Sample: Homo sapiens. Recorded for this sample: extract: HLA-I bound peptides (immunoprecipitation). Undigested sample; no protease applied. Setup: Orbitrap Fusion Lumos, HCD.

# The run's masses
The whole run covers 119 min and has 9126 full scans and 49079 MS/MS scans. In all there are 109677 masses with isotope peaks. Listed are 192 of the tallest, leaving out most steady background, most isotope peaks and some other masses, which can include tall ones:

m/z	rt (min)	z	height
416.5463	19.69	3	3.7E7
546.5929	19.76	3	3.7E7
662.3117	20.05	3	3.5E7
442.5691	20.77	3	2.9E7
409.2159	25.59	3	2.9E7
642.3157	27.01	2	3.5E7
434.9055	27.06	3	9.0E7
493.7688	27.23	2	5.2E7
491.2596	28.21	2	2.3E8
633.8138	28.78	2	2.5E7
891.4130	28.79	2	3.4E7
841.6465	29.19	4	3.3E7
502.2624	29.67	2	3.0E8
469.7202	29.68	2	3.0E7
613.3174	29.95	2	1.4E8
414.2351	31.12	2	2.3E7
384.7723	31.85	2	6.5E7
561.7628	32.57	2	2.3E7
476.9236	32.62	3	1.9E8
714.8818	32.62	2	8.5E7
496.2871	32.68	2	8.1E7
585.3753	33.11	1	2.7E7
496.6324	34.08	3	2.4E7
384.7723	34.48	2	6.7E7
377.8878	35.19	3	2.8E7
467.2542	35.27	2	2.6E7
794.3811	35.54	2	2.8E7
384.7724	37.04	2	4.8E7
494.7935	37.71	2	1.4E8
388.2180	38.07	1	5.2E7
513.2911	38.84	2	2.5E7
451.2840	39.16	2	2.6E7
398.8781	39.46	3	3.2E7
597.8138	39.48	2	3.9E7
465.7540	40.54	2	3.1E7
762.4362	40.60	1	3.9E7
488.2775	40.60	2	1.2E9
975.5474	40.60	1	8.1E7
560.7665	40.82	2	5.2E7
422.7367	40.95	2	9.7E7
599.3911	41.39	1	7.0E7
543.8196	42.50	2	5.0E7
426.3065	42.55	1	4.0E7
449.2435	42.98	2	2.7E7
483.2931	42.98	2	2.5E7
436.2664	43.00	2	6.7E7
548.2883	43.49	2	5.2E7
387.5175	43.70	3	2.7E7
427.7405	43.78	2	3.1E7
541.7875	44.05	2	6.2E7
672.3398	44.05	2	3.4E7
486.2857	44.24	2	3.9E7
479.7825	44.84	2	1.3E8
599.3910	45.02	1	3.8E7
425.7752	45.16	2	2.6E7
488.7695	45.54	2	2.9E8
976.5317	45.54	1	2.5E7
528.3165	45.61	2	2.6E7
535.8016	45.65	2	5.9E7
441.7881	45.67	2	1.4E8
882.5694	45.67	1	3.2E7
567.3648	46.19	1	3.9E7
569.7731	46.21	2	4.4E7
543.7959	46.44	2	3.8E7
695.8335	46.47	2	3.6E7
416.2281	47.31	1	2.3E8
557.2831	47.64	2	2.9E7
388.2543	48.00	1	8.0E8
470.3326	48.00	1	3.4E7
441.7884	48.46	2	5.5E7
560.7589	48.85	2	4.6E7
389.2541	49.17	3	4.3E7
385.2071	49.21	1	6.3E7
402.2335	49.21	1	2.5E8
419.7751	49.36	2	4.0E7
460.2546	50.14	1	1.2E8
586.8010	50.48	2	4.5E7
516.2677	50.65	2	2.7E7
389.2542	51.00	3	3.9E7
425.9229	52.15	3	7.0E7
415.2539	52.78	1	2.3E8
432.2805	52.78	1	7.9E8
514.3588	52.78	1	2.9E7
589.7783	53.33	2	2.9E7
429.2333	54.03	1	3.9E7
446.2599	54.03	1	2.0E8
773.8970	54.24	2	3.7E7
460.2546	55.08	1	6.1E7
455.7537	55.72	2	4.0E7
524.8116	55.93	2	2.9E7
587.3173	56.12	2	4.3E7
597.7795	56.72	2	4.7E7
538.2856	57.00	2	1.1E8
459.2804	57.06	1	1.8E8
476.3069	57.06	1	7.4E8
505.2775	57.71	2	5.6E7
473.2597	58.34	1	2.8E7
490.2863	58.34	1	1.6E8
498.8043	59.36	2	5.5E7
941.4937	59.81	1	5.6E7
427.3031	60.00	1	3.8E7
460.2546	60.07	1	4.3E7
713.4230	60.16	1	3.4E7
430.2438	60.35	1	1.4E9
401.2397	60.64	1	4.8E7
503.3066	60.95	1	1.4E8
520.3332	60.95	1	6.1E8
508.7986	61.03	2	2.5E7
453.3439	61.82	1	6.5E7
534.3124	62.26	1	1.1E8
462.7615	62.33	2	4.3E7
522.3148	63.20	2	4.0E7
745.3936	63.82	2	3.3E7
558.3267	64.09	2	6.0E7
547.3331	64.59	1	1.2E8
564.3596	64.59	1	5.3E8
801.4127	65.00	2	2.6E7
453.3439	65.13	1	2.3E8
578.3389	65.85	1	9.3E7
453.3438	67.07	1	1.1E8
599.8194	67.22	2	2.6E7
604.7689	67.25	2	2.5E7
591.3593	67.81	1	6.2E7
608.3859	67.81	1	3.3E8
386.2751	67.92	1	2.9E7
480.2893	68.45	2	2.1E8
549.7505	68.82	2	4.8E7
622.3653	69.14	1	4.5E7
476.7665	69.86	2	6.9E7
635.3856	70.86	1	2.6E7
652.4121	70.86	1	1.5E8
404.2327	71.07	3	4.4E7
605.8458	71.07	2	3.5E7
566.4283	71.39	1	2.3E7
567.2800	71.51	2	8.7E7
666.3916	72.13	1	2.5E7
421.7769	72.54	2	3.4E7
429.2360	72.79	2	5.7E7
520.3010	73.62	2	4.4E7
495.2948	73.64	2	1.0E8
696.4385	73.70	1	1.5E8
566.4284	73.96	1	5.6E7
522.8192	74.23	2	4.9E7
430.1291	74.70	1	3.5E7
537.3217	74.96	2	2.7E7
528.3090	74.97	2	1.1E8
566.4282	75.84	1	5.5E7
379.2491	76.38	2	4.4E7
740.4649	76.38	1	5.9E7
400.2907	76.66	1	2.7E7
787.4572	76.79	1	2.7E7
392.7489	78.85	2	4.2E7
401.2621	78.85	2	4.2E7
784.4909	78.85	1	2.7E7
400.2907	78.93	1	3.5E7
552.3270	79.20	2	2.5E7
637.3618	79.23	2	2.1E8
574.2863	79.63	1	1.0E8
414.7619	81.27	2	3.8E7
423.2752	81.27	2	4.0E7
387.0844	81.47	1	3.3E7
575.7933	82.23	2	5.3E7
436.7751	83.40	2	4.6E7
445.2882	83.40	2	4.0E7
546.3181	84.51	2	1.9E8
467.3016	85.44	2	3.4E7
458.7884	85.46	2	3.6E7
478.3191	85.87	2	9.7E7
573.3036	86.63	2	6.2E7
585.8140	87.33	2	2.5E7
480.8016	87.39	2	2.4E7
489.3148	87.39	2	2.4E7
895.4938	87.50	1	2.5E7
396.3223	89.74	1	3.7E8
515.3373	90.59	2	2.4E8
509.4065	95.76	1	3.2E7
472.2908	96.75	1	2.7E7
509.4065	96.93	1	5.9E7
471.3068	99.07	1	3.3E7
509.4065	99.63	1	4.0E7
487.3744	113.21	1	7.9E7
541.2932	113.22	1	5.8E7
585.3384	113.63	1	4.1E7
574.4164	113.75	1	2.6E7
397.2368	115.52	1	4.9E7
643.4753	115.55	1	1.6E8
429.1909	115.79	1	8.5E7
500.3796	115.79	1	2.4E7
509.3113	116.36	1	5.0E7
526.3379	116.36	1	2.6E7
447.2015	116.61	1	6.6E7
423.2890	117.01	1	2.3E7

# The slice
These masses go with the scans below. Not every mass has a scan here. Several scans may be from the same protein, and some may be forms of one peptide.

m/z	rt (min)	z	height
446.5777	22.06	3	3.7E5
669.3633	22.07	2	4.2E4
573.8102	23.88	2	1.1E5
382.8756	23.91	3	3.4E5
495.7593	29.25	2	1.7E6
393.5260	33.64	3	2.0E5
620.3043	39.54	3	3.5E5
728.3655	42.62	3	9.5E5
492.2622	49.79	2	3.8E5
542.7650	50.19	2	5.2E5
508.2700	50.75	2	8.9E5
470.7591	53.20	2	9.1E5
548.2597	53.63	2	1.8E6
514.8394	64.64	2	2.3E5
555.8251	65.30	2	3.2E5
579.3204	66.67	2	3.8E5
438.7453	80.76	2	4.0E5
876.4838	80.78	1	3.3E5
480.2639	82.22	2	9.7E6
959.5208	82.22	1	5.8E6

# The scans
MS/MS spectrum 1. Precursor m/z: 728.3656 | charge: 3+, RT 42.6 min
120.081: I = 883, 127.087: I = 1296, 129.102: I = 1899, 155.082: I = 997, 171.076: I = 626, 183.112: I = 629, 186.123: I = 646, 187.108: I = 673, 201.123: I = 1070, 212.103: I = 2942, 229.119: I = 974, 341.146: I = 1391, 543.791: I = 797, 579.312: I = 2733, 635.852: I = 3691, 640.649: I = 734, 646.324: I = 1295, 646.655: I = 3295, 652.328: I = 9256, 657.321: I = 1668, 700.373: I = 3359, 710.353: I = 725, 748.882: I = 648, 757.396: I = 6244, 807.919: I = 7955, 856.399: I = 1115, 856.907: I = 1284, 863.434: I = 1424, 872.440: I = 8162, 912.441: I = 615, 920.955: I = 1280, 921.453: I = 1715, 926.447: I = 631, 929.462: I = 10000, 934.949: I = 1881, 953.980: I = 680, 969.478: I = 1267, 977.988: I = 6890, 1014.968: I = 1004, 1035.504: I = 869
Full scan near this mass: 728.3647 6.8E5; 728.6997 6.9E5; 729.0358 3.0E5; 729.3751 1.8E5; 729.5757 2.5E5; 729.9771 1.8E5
Peptide call: LDPNETNEIANANSRQQIR
ID confidence: 99%
Identified fragments:
a2 201.12
internal PN 212.10
b2 229.12
internal PNE 341.15
y9++ 543.79
y10++ 579.31
y11++ 635.85
y17+++ 652.33
y12++ 700.37
y13-NH3++ 748.88
y13++ 757.40
y14++ 807.92
y15-H2O++ 863.43
y15++ 872.44
y16-NH3++ 920.96
y16-NH3++ isotope 921.45
y16++ 929.46
y17-NH3++ 969.48
y17++ 977.99
y18++ 1035.50

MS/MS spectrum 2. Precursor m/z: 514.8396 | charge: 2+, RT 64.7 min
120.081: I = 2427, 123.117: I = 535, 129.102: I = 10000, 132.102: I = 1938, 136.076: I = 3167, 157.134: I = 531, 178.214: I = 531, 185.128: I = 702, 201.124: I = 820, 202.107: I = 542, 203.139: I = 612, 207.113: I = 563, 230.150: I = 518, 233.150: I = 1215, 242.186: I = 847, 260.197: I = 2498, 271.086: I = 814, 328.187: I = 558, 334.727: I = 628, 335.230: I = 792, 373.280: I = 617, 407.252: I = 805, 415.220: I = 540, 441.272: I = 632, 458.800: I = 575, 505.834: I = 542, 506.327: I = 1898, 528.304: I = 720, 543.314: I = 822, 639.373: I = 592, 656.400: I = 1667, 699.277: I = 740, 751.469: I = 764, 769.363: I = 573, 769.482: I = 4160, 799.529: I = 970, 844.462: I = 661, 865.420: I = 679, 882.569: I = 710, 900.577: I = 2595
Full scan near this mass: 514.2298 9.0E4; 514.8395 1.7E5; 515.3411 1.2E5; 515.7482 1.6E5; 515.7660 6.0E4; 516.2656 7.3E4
Peptide call: KTVDVLLKL
ID confidence: 99%
Identified fragments:
y1 132.10
b2 230.15
y2-H2O 242.19
y2 260.20
internal DVL 328.19
y3 373.28
internal TVDV 415.22
internal DVLL 441.27
precursor-H2O++ 505.83
precursor-NH3++ 506.33
b5 543.31
b6-NH3 639.37
b6 656.40
b7-H2O 751.47
b7 769.48
y7 799.53
y8-H2O 882.57
y8 900.58

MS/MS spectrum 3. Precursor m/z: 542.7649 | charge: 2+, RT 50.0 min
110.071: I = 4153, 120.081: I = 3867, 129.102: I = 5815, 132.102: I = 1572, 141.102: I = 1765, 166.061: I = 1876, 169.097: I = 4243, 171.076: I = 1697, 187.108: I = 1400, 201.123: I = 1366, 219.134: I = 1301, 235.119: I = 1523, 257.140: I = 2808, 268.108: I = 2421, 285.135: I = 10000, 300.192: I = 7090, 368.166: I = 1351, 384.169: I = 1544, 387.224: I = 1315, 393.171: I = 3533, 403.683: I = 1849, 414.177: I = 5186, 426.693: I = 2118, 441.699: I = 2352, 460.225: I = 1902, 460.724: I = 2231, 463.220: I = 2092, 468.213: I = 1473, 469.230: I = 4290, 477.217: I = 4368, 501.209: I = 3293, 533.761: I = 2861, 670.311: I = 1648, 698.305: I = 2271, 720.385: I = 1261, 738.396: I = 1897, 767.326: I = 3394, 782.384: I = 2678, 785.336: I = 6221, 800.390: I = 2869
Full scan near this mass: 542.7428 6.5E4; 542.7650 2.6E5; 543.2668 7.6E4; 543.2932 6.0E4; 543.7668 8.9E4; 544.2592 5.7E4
Peptide call: FHEFHSPAL
ID confidence: 99%
Identified fragments:
Imm-H 110.07
Imm-F 120.08
y1 132.10
internal PA-CO 141.10
internal PA 169.10
a2 257.14
b2 285.14
y3 300.19
b6-H2O++ 384.17
y4 387.22
b6++ 393.17
b3 414.18
b7++ 441.70
y8-H2O++ 460.23
y8-H2O++ isotope 460.72
b8-H2O++ 468.21
y8++ 469.23
b8++ 477.22
internal EFHS 501.21
precursor-H2O++ 533.76
a5 670.31
b5 698.31
b6-H2O 767.33
y7-H2O 782.38
b6 785.34
y7 800.39

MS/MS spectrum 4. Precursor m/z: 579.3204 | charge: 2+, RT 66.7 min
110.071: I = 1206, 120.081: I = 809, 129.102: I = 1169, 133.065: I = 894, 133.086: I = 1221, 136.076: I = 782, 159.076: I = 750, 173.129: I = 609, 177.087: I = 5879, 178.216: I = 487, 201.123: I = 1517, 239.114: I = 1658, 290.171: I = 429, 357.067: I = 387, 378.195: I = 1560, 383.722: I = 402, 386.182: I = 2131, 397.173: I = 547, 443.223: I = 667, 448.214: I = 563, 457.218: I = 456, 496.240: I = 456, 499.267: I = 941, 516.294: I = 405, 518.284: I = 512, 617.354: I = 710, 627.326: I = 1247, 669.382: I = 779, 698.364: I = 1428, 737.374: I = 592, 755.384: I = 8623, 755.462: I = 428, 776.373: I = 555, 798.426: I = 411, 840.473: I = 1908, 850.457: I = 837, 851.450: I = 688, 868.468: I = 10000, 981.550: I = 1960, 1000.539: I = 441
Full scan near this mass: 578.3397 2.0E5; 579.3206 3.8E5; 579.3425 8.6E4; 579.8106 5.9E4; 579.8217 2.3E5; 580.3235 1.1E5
Peptide call: THFIQAGLLSA
ID confidence: 99%
Identified fragments:
Imm-H 110.07
Imm-F 120.08
y2-H2O 159.08
internal LS-CO 173.13
y2 177.09
internal LS 201.12
b2 239.11
y3 290.17
b7++ 378.20
b3 386.18
b4 499.27
b5 627.33
b6 698.36
b7-H2O 737.37
b7 755.38
a8 840.47
b8-H2O 850.46
b8 868.47
b9 981.55

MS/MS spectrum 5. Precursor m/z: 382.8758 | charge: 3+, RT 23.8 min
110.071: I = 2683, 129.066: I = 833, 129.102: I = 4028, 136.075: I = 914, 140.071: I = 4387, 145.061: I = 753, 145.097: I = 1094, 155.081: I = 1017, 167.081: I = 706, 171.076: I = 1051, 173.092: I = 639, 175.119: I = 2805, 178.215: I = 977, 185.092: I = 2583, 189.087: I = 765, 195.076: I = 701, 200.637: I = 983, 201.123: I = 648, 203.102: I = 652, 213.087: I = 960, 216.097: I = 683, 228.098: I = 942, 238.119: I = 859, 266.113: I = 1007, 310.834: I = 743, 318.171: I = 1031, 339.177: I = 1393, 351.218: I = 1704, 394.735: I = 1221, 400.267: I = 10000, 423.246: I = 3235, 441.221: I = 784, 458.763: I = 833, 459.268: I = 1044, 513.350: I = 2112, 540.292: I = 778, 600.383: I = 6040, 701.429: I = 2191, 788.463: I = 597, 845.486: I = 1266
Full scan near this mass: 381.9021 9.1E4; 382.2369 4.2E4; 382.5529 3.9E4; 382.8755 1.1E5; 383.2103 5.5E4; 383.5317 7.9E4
Peptide call: ETAGSTSIPKR
ID confidence: 99%
Identified fragments:
internal AG 129.07
internal GS 145.06
internal TA-CO 145.10
internal TA-H2O 155.08
internal ST-H2O 171.08
internal TA 173.09
y1 175.12
internal ST 189.09
y3++ 200.64
internal SI 201.12
a2 203.10
b2-H2O 213.09
internal AGS 216.10
y6++ 351.22
y7++ 394.74
y3 400.27
y8++ 423.25
y9++ 458.76
y4 513.35
y5 600.38
y6 701.43
y7 788.46
y8 845.49

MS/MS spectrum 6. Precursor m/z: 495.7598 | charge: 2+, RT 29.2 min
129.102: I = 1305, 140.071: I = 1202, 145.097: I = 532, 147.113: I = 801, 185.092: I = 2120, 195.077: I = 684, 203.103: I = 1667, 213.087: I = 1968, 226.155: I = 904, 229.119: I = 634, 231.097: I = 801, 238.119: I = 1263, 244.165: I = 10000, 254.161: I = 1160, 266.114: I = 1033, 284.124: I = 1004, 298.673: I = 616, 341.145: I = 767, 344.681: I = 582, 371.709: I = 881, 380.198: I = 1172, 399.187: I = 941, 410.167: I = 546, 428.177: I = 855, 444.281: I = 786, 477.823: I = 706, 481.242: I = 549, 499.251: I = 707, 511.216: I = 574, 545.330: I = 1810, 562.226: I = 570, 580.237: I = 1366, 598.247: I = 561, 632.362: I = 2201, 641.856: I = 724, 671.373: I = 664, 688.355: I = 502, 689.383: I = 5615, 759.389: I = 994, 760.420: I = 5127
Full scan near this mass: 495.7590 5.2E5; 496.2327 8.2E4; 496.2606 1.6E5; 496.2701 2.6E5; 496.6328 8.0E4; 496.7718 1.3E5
Compared with scan 5, this peptide measures about 156.10 Da lighter. Moved by the same mass: that scan's y3 to 244.17 (y2 here), y5 to 444.28 (y4 here), y6 to 545.33 (y5 here), y7 to 632.36 (y6 here), y8 to 689.38 (y7 here).
Peptide call: ETAGSTSIPK
ID confidence: 99%
Identified fragments:
y1-H2O 129.10
y1 147.11
a2 203.10
b2-H2O 213.09
y2-H2O 226.16
b2 231.10
y2 244.17
b3-H2O 284.12
b4-H2O 341.15
y8-H2O++ 371.71
b5-H2O 428.18
y4 444.28
y5 545.33
y6 632.36
y7-H2O 671.37
y7 689.38
y8 760.42

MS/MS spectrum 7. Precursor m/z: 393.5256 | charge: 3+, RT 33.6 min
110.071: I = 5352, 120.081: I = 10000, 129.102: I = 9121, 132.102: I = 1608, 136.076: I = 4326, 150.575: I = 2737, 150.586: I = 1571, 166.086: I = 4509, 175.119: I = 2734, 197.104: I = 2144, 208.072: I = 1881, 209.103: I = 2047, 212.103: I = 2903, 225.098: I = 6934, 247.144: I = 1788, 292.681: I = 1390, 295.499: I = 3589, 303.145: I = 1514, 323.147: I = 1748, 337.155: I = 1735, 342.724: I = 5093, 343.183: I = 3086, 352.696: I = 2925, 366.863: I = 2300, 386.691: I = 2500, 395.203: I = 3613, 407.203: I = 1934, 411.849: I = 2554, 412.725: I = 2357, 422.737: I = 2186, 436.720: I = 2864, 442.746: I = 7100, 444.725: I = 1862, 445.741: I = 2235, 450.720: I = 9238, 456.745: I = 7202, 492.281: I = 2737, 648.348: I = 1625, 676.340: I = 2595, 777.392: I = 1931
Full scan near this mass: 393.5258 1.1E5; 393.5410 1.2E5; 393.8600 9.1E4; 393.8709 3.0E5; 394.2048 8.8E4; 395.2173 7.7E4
Peptide call: SHYERVQM[Oxidation]L
ID confidence: 99%
Identified fragments:
Imm-H 110.07
y1 132.10
Imm-Y 136.08
a2 197.10
b2 225.10
b5++ 337.16
b6++ 386.69
b7++ 450.72

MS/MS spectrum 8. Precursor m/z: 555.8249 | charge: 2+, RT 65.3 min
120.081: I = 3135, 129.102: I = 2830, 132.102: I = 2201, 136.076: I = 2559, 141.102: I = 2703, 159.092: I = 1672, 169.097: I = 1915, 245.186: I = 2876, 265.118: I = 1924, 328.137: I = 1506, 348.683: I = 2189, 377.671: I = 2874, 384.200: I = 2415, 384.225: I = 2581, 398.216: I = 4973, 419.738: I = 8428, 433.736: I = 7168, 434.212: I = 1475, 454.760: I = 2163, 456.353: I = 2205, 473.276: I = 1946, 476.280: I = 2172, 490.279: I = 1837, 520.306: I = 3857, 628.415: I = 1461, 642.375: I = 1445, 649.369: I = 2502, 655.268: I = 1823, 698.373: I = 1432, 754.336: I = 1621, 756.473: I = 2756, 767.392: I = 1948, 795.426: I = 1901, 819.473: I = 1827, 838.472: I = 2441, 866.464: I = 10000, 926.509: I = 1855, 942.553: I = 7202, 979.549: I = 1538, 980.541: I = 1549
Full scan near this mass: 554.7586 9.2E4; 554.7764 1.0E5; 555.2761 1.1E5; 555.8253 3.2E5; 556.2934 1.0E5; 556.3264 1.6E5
Peptide call: APWQRQVIL
ID confidence: 99%
Identified fragments:
y1 132.10
a2 141.10
Imm-W 159.09
b2 169.10
y2 245.19
b6++ 384.20
b7++ 433.74
b8++ 490.28
y8++ 520.31
y5 628.42
y6 756.47
b6 767.39
internal PWQRQV 795.43
a7 838.47
b7 866.46
y7 942.55
b8 979.55

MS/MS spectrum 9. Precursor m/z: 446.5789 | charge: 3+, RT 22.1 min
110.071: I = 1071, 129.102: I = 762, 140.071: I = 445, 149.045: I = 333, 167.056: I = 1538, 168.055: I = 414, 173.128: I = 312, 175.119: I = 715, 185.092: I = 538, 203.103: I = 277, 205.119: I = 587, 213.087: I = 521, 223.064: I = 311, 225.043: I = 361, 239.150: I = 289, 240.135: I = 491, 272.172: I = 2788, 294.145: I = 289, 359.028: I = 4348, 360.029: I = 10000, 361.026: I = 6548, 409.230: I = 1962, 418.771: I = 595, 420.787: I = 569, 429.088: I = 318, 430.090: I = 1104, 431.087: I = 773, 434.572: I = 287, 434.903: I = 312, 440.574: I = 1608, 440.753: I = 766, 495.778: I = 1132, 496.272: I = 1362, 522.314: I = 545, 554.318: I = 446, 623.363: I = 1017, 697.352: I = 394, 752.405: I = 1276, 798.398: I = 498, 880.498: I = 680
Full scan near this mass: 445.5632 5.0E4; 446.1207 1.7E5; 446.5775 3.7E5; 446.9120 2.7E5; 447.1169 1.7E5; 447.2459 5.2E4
Peptide call: ETVQKETIHPR
ID confidence: 99%
Identified fragments:
Imm-H 110.07
y1 175.12
a2 203.10
y3++ 205.12
b2-H2O 213.09
y2 272.17
y3 409.23
precursor-H2O+++ 440.57
y7++ 440.75
y8-H2O++ 495.78
y8-NH3++ 496.27
y4 522.31
y9++ 554.32
y5 623.36
b6-H2O 697.35
y6 752.41
b7-H2O 798.40
y7 880.50

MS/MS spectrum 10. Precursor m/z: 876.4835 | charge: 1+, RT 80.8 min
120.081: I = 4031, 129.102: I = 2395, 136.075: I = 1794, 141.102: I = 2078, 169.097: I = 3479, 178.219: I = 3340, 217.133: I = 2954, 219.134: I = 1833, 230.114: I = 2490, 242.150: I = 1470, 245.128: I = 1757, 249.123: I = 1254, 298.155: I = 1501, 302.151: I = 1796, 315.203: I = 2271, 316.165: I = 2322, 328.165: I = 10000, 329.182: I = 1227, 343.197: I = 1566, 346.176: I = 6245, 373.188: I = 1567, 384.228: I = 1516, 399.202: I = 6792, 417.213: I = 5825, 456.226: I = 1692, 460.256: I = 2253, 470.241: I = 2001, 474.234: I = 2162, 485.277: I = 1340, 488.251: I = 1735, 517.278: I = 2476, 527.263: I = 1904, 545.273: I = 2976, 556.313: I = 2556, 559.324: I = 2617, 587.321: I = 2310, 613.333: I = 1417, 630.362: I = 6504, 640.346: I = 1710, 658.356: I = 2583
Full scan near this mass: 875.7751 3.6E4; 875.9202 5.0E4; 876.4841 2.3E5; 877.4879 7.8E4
Peptide call: APFTAGLSL
ID confidence: 99%
Identified fragments:
Imm-F 120.08
a2 141.10
b2 169.10
y2 219.13
internal TAG 230.11
internal AGL 242.15
b3 316.17
internal PFT-H2O 328.17
internal AGLS 329.18
internal TAGL 343.20
internal PFT 346.18
b4-H2O 399.20
b4 417.21
a5 460.26
b5-H2O 470.24
internal PFTAG 474.23
b5 488.25
a6 517.28
b6-H2O 527.26
b6 545.27
internal PFTAGL 587.32
a7 630.36
b7-H2O 640.35
b7 658.36

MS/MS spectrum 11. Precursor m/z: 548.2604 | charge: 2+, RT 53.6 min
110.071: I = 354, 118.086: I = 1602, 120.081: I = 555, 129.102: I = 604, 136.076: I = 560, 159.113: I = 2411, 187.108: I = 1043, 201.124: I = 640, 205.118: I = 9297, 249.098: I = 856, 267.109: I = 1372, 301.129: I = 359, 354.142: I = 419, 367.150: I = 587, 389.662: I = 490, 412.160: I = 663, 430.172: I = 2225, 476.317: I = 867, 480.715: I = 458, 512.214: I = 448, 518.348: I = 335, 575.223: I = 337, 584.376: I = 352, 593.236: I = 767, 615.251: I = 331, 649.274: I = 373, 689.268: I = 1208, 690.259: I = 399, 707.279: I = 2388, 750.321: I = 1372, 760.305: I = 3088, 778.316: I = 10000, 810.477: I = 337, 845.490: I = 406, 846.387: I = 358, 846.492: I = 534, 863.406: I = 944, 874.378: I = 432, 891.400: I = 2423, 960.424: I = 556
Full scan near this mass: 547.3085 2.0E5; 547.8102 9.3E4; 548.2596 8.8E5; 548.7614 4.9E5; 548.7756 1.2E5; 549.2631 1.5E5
Peptide call: EHYYNAISV
ID confidence: 99%
Identified fragments:
Imm-H 110.07
y1 118.09
Imm-Y 136.08
y2-H2O 187.11
internal IS 201.12
y2 205.12
b2-H2O 249.10
b2 267.11
internal HY 301.13
b5++ 354.14
b6++ 389.66
b3-H2O 412.16
b3 430.17
b8-H2O++ 480.72
internal YYNA 512.21
b4-H2O 575.22
b4 593.24
b5-H2O 689.27
b5-NH3 690.26
b5 707.28
a6 750.32
b6-H2O 760.31
b6 778.32
a7 863.41
b7-NH3 874.38
b7 891.40
b8-H2O 960.42

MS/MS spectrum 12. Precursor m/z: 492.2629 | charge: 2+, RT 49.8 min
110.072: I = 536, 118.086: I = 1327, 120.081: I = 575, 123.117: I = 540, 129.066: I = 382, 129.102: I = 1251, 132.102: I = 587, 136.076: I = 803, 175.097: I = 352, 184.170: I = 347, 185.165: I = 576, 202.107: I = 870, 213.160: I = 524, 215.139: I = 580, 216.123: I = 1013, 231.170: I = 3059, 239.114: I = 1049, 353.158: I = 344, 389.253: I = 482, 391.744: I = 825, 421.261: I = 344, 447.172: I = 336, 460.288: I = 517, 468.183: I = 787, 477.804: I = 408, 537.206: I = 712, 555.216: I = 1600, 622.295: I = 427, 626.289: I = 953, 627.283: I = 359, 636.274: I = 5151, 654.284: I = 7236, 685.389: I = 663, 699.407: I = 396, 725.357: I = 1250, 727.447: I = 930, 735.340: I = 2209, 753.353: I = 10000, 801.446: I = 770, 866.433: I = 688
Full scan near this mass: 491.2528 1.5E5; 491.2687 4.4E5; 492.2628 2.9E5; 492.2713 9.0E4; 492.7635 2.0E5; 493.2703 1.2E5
Peptide call: THNDSVVIV
ID confidence: 99%
Identified fragments:
Imm-H 110.07
y1 118.09
y2-H2O 213.16
y2 231.17
b2 239.11
b3 353.16
b4 468.18
b5-H2O 537.21
b5 555.22
a6 626.29
b6-H2O 636.27
b6 654.28
a7 725.36
b7-H2O 735.34
b7 753.35
b8 866.43

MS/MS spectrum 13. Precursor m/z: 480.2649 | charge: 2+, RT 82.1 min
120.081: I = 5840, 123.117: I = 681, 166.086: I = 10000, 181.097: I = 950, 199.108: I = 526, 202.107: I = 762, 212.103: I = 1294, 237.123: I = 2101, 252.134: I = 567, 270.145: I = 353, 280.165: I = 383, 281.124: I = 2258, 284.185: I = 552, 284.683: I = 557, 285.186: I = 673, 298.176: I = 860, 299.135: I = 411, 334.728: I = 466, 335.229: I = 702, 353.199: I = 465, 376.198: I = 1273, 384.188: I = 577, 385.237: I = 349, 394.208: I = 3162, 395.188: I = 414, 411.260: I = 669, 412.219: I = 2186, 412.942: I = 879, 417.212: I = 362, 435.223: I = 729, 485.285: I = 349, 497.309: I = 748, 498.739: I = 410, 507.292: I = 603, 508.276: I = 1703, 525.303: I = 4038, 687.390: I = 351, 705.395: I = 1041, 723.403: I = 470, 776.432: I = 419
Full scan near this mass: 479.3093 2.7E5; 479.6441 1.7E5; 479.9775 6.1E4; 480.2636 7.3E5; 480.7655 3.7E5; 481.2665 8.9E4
Peptide call: NPSILPTAF
ID confidence: 99%
Identified fragments:
Imm-F 120.08
y1 166.09
internal PT-H2O 181.10
internal PT 199.11
b2 212.10
y2 237.12
internal PTA-H2O 252.13
internal PTA 270.15
internal PSI-H2O 280.17
b3-H2O 281.12
internal PSI 298.18
b3 299.14
b4-H2O 394.21
internal PSIL 411.26
b4 412.22
y4-H2O 417.21
y4 435.22
a5 497.31
b5-H2O 507.29
b5-NH3 508.28
b5 525.30
b7-H2O 705.40
b7 723.40
b8-H2O 776.43

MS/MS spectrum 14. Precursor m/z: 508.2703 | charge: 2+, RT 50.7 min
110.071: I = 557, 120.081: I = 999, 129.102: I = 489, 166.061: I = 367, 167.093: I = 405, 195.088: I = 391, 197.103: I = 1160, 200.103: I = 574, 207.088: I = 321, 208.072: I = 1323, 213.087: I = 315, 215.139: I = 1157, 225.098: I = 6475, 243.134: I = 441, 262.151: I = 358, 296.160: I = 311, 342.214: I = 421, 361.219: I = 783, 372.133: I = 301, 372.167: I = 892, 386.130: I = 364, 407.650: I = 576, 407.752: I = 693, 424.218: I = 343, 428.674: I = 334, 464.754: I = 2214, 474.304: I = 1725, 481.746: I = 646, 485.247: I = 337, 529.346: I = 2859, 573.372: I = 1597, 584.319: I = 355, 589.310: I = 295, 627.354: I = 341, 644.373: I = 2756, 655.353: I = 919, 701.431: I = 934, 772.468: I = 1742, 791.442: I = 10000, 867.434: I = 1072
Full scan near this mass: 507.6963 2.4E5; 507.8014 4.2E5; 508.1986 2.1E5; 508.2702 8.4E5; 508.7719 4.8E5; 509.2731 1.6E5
Peptide call: SHFDGIRAL
ID confidence: 99%
Identified fragments:
Imm-H 110.07
Imm-F 120.08
a2 197.10
b2-H2O 207.09
b2 225.10
y3-NH3 342.21
b3 372.17
y8++ 464.75
y5 529.35
y6 644.37
y7 791.44
Further peaks fit a co-eluting peptide: ELAQVIVSR, 2+, precursor 507.80. Ions: b2 243.13, y2 262.15, y3 361.22, y4 474.30, y5 573.37, y6 701.43, y7 772.47

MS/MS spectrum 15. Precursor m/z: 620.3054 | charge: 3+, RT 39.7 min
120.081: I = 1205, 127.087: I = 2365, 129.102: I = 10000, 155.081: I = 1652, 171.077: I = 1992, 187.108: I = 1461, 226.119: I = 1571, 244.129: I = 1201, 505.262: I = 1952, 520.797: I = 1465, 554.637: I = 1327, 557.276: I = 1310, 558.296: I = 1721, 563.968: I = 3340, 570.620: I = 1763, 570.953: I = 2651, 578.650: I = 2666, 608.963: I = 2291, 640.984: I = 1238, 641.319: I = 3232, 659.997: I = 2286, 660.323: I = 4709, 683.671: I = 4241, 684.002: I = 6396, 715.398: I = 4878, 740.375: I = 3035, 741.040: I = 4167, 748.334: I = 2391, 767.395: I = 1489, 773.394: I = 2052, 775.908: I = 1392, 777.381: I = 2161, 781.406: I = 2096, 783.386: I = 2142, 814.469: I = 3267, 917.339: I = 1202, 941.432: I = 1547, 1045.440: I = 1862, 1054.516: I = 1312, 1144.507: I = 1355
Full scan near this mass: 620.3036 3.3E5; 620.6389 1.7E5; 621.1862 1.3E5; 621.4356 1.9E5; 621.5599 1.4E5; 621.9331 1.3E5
Peptide call: unassigned

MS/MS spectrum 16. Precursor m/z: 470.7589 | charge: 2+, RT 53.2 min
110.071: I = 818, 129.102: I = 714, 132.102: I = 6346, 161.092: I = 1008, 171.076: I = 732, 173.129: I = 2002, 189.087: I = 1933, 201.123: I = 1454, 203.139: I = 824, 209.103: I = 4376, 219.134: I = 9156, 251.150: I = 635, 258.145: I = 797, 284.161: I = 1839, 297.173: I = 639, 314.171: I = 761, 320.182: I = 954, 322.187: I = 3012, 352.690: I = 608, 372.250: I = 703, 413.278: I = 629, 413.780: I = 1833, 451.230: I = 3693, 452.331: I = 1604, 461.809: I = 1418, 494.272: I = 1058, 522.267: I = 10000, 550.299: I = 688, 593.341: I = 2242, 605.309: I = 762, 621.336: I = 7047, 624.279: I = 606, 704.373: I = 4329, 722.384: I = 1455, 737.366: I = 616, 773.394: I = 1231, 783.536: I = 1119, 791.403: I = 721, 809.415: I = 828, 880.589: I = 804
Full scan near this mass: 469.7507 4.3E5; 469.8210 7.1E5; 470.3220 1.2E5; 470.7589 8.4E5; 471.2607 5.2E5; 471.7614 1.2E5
Peptide call: AHLEAVTSL
ID confidence: 99%
Identified fragments:
Imm-H 110.07
y1 132.10
internal TS-CO 161.09
internal TS-H2O 171.08
internal TS 189.09
y2-H2O 201.12
b2 209.10
y2 219.13
internal HL 251.15
internal LEA 314.17
y3 320.18
b3 322.19
b7-H2O++ 352.69
b4 451.23
a5 494.27
b5 522.27
a6 593.34
b6 621.34
b7-H2O 704.37
b7 722.38
b8-H2O 791.40
b8 809.42

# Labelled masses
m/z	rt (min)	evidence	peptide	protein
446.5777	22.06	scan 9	ETVQKETIHPR	PRPF8
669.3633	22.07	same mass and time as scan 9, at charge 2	ETVQKETIHPR	PRPF8
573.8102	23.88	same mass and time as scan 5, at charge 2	ETAGSTSIPKR	NOP56
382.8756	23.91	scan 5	ETAGSTSIPKR	NOP56
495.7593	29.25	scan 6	ETAGSTSIPK	NOP56
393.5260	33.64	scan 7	SHYERVQM[Oxidation]L	PRPF8
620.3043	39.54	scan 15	unknown	-
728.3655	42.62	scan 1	LDPNETNEIANANSRQQIR	RPL19
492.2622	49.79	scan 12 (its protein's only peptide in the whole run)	THNDSVVIV	RNF4 (rests on one peptide)
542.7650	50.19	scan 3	FHEFHSPAL	EHD4 (or a close relative)
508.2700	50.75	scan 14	SHFDGIRAL	STRN
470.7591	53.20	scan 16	AHLEAVTSL	STRN
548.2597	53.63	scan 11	EHYYNAISV	CTR9
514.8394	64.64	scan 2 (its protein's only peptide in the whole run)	KTVDVLLKL	BTAF1 (rests on one peptide)
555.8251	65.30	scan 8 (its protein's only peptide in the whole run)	APWQRQVIL	ESPN (rests on one peptide)
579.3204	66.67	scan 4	THFIQAGLLSA	TMBIM6
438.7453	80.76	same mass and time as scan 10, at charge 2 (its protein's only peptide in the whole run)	APFTAGLSL	APOL4 (rests on one peptide)
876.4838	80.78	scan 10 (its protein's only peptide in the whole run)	APFTAGLSL	APOL4 (rests on one peptide)
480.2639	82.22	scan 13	NPSILPTAF	TMBIM6
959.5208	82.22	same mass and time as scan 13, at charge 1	NPSILPTAF	TMBIM6

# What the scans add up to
- Scans 4 and 13: 2 peptides of Bax inhibitor 1 (TMBIM6, P55061). These scans cover residues 51-61 and 110-118 of its 237 residues.
- Scans 5 and 6: 2 peptides of Nucleolar protein 56 (NOP56, O00567). These scans cover residues 524-534 of its 594 residues.
- Scans 7 and 9: 2 peptides of Pre-mRNA-processing-splicing factor 8 (PRPF8, Q6P2Q9). These scans cover residues 1607-1617 and 2254-2262 of its 2335 residues.
- Scans 14 and 16: 2 peptides of Striatin (STRN, O43815). These scans cover residues 461-469 and 704-712 of its 780 residues.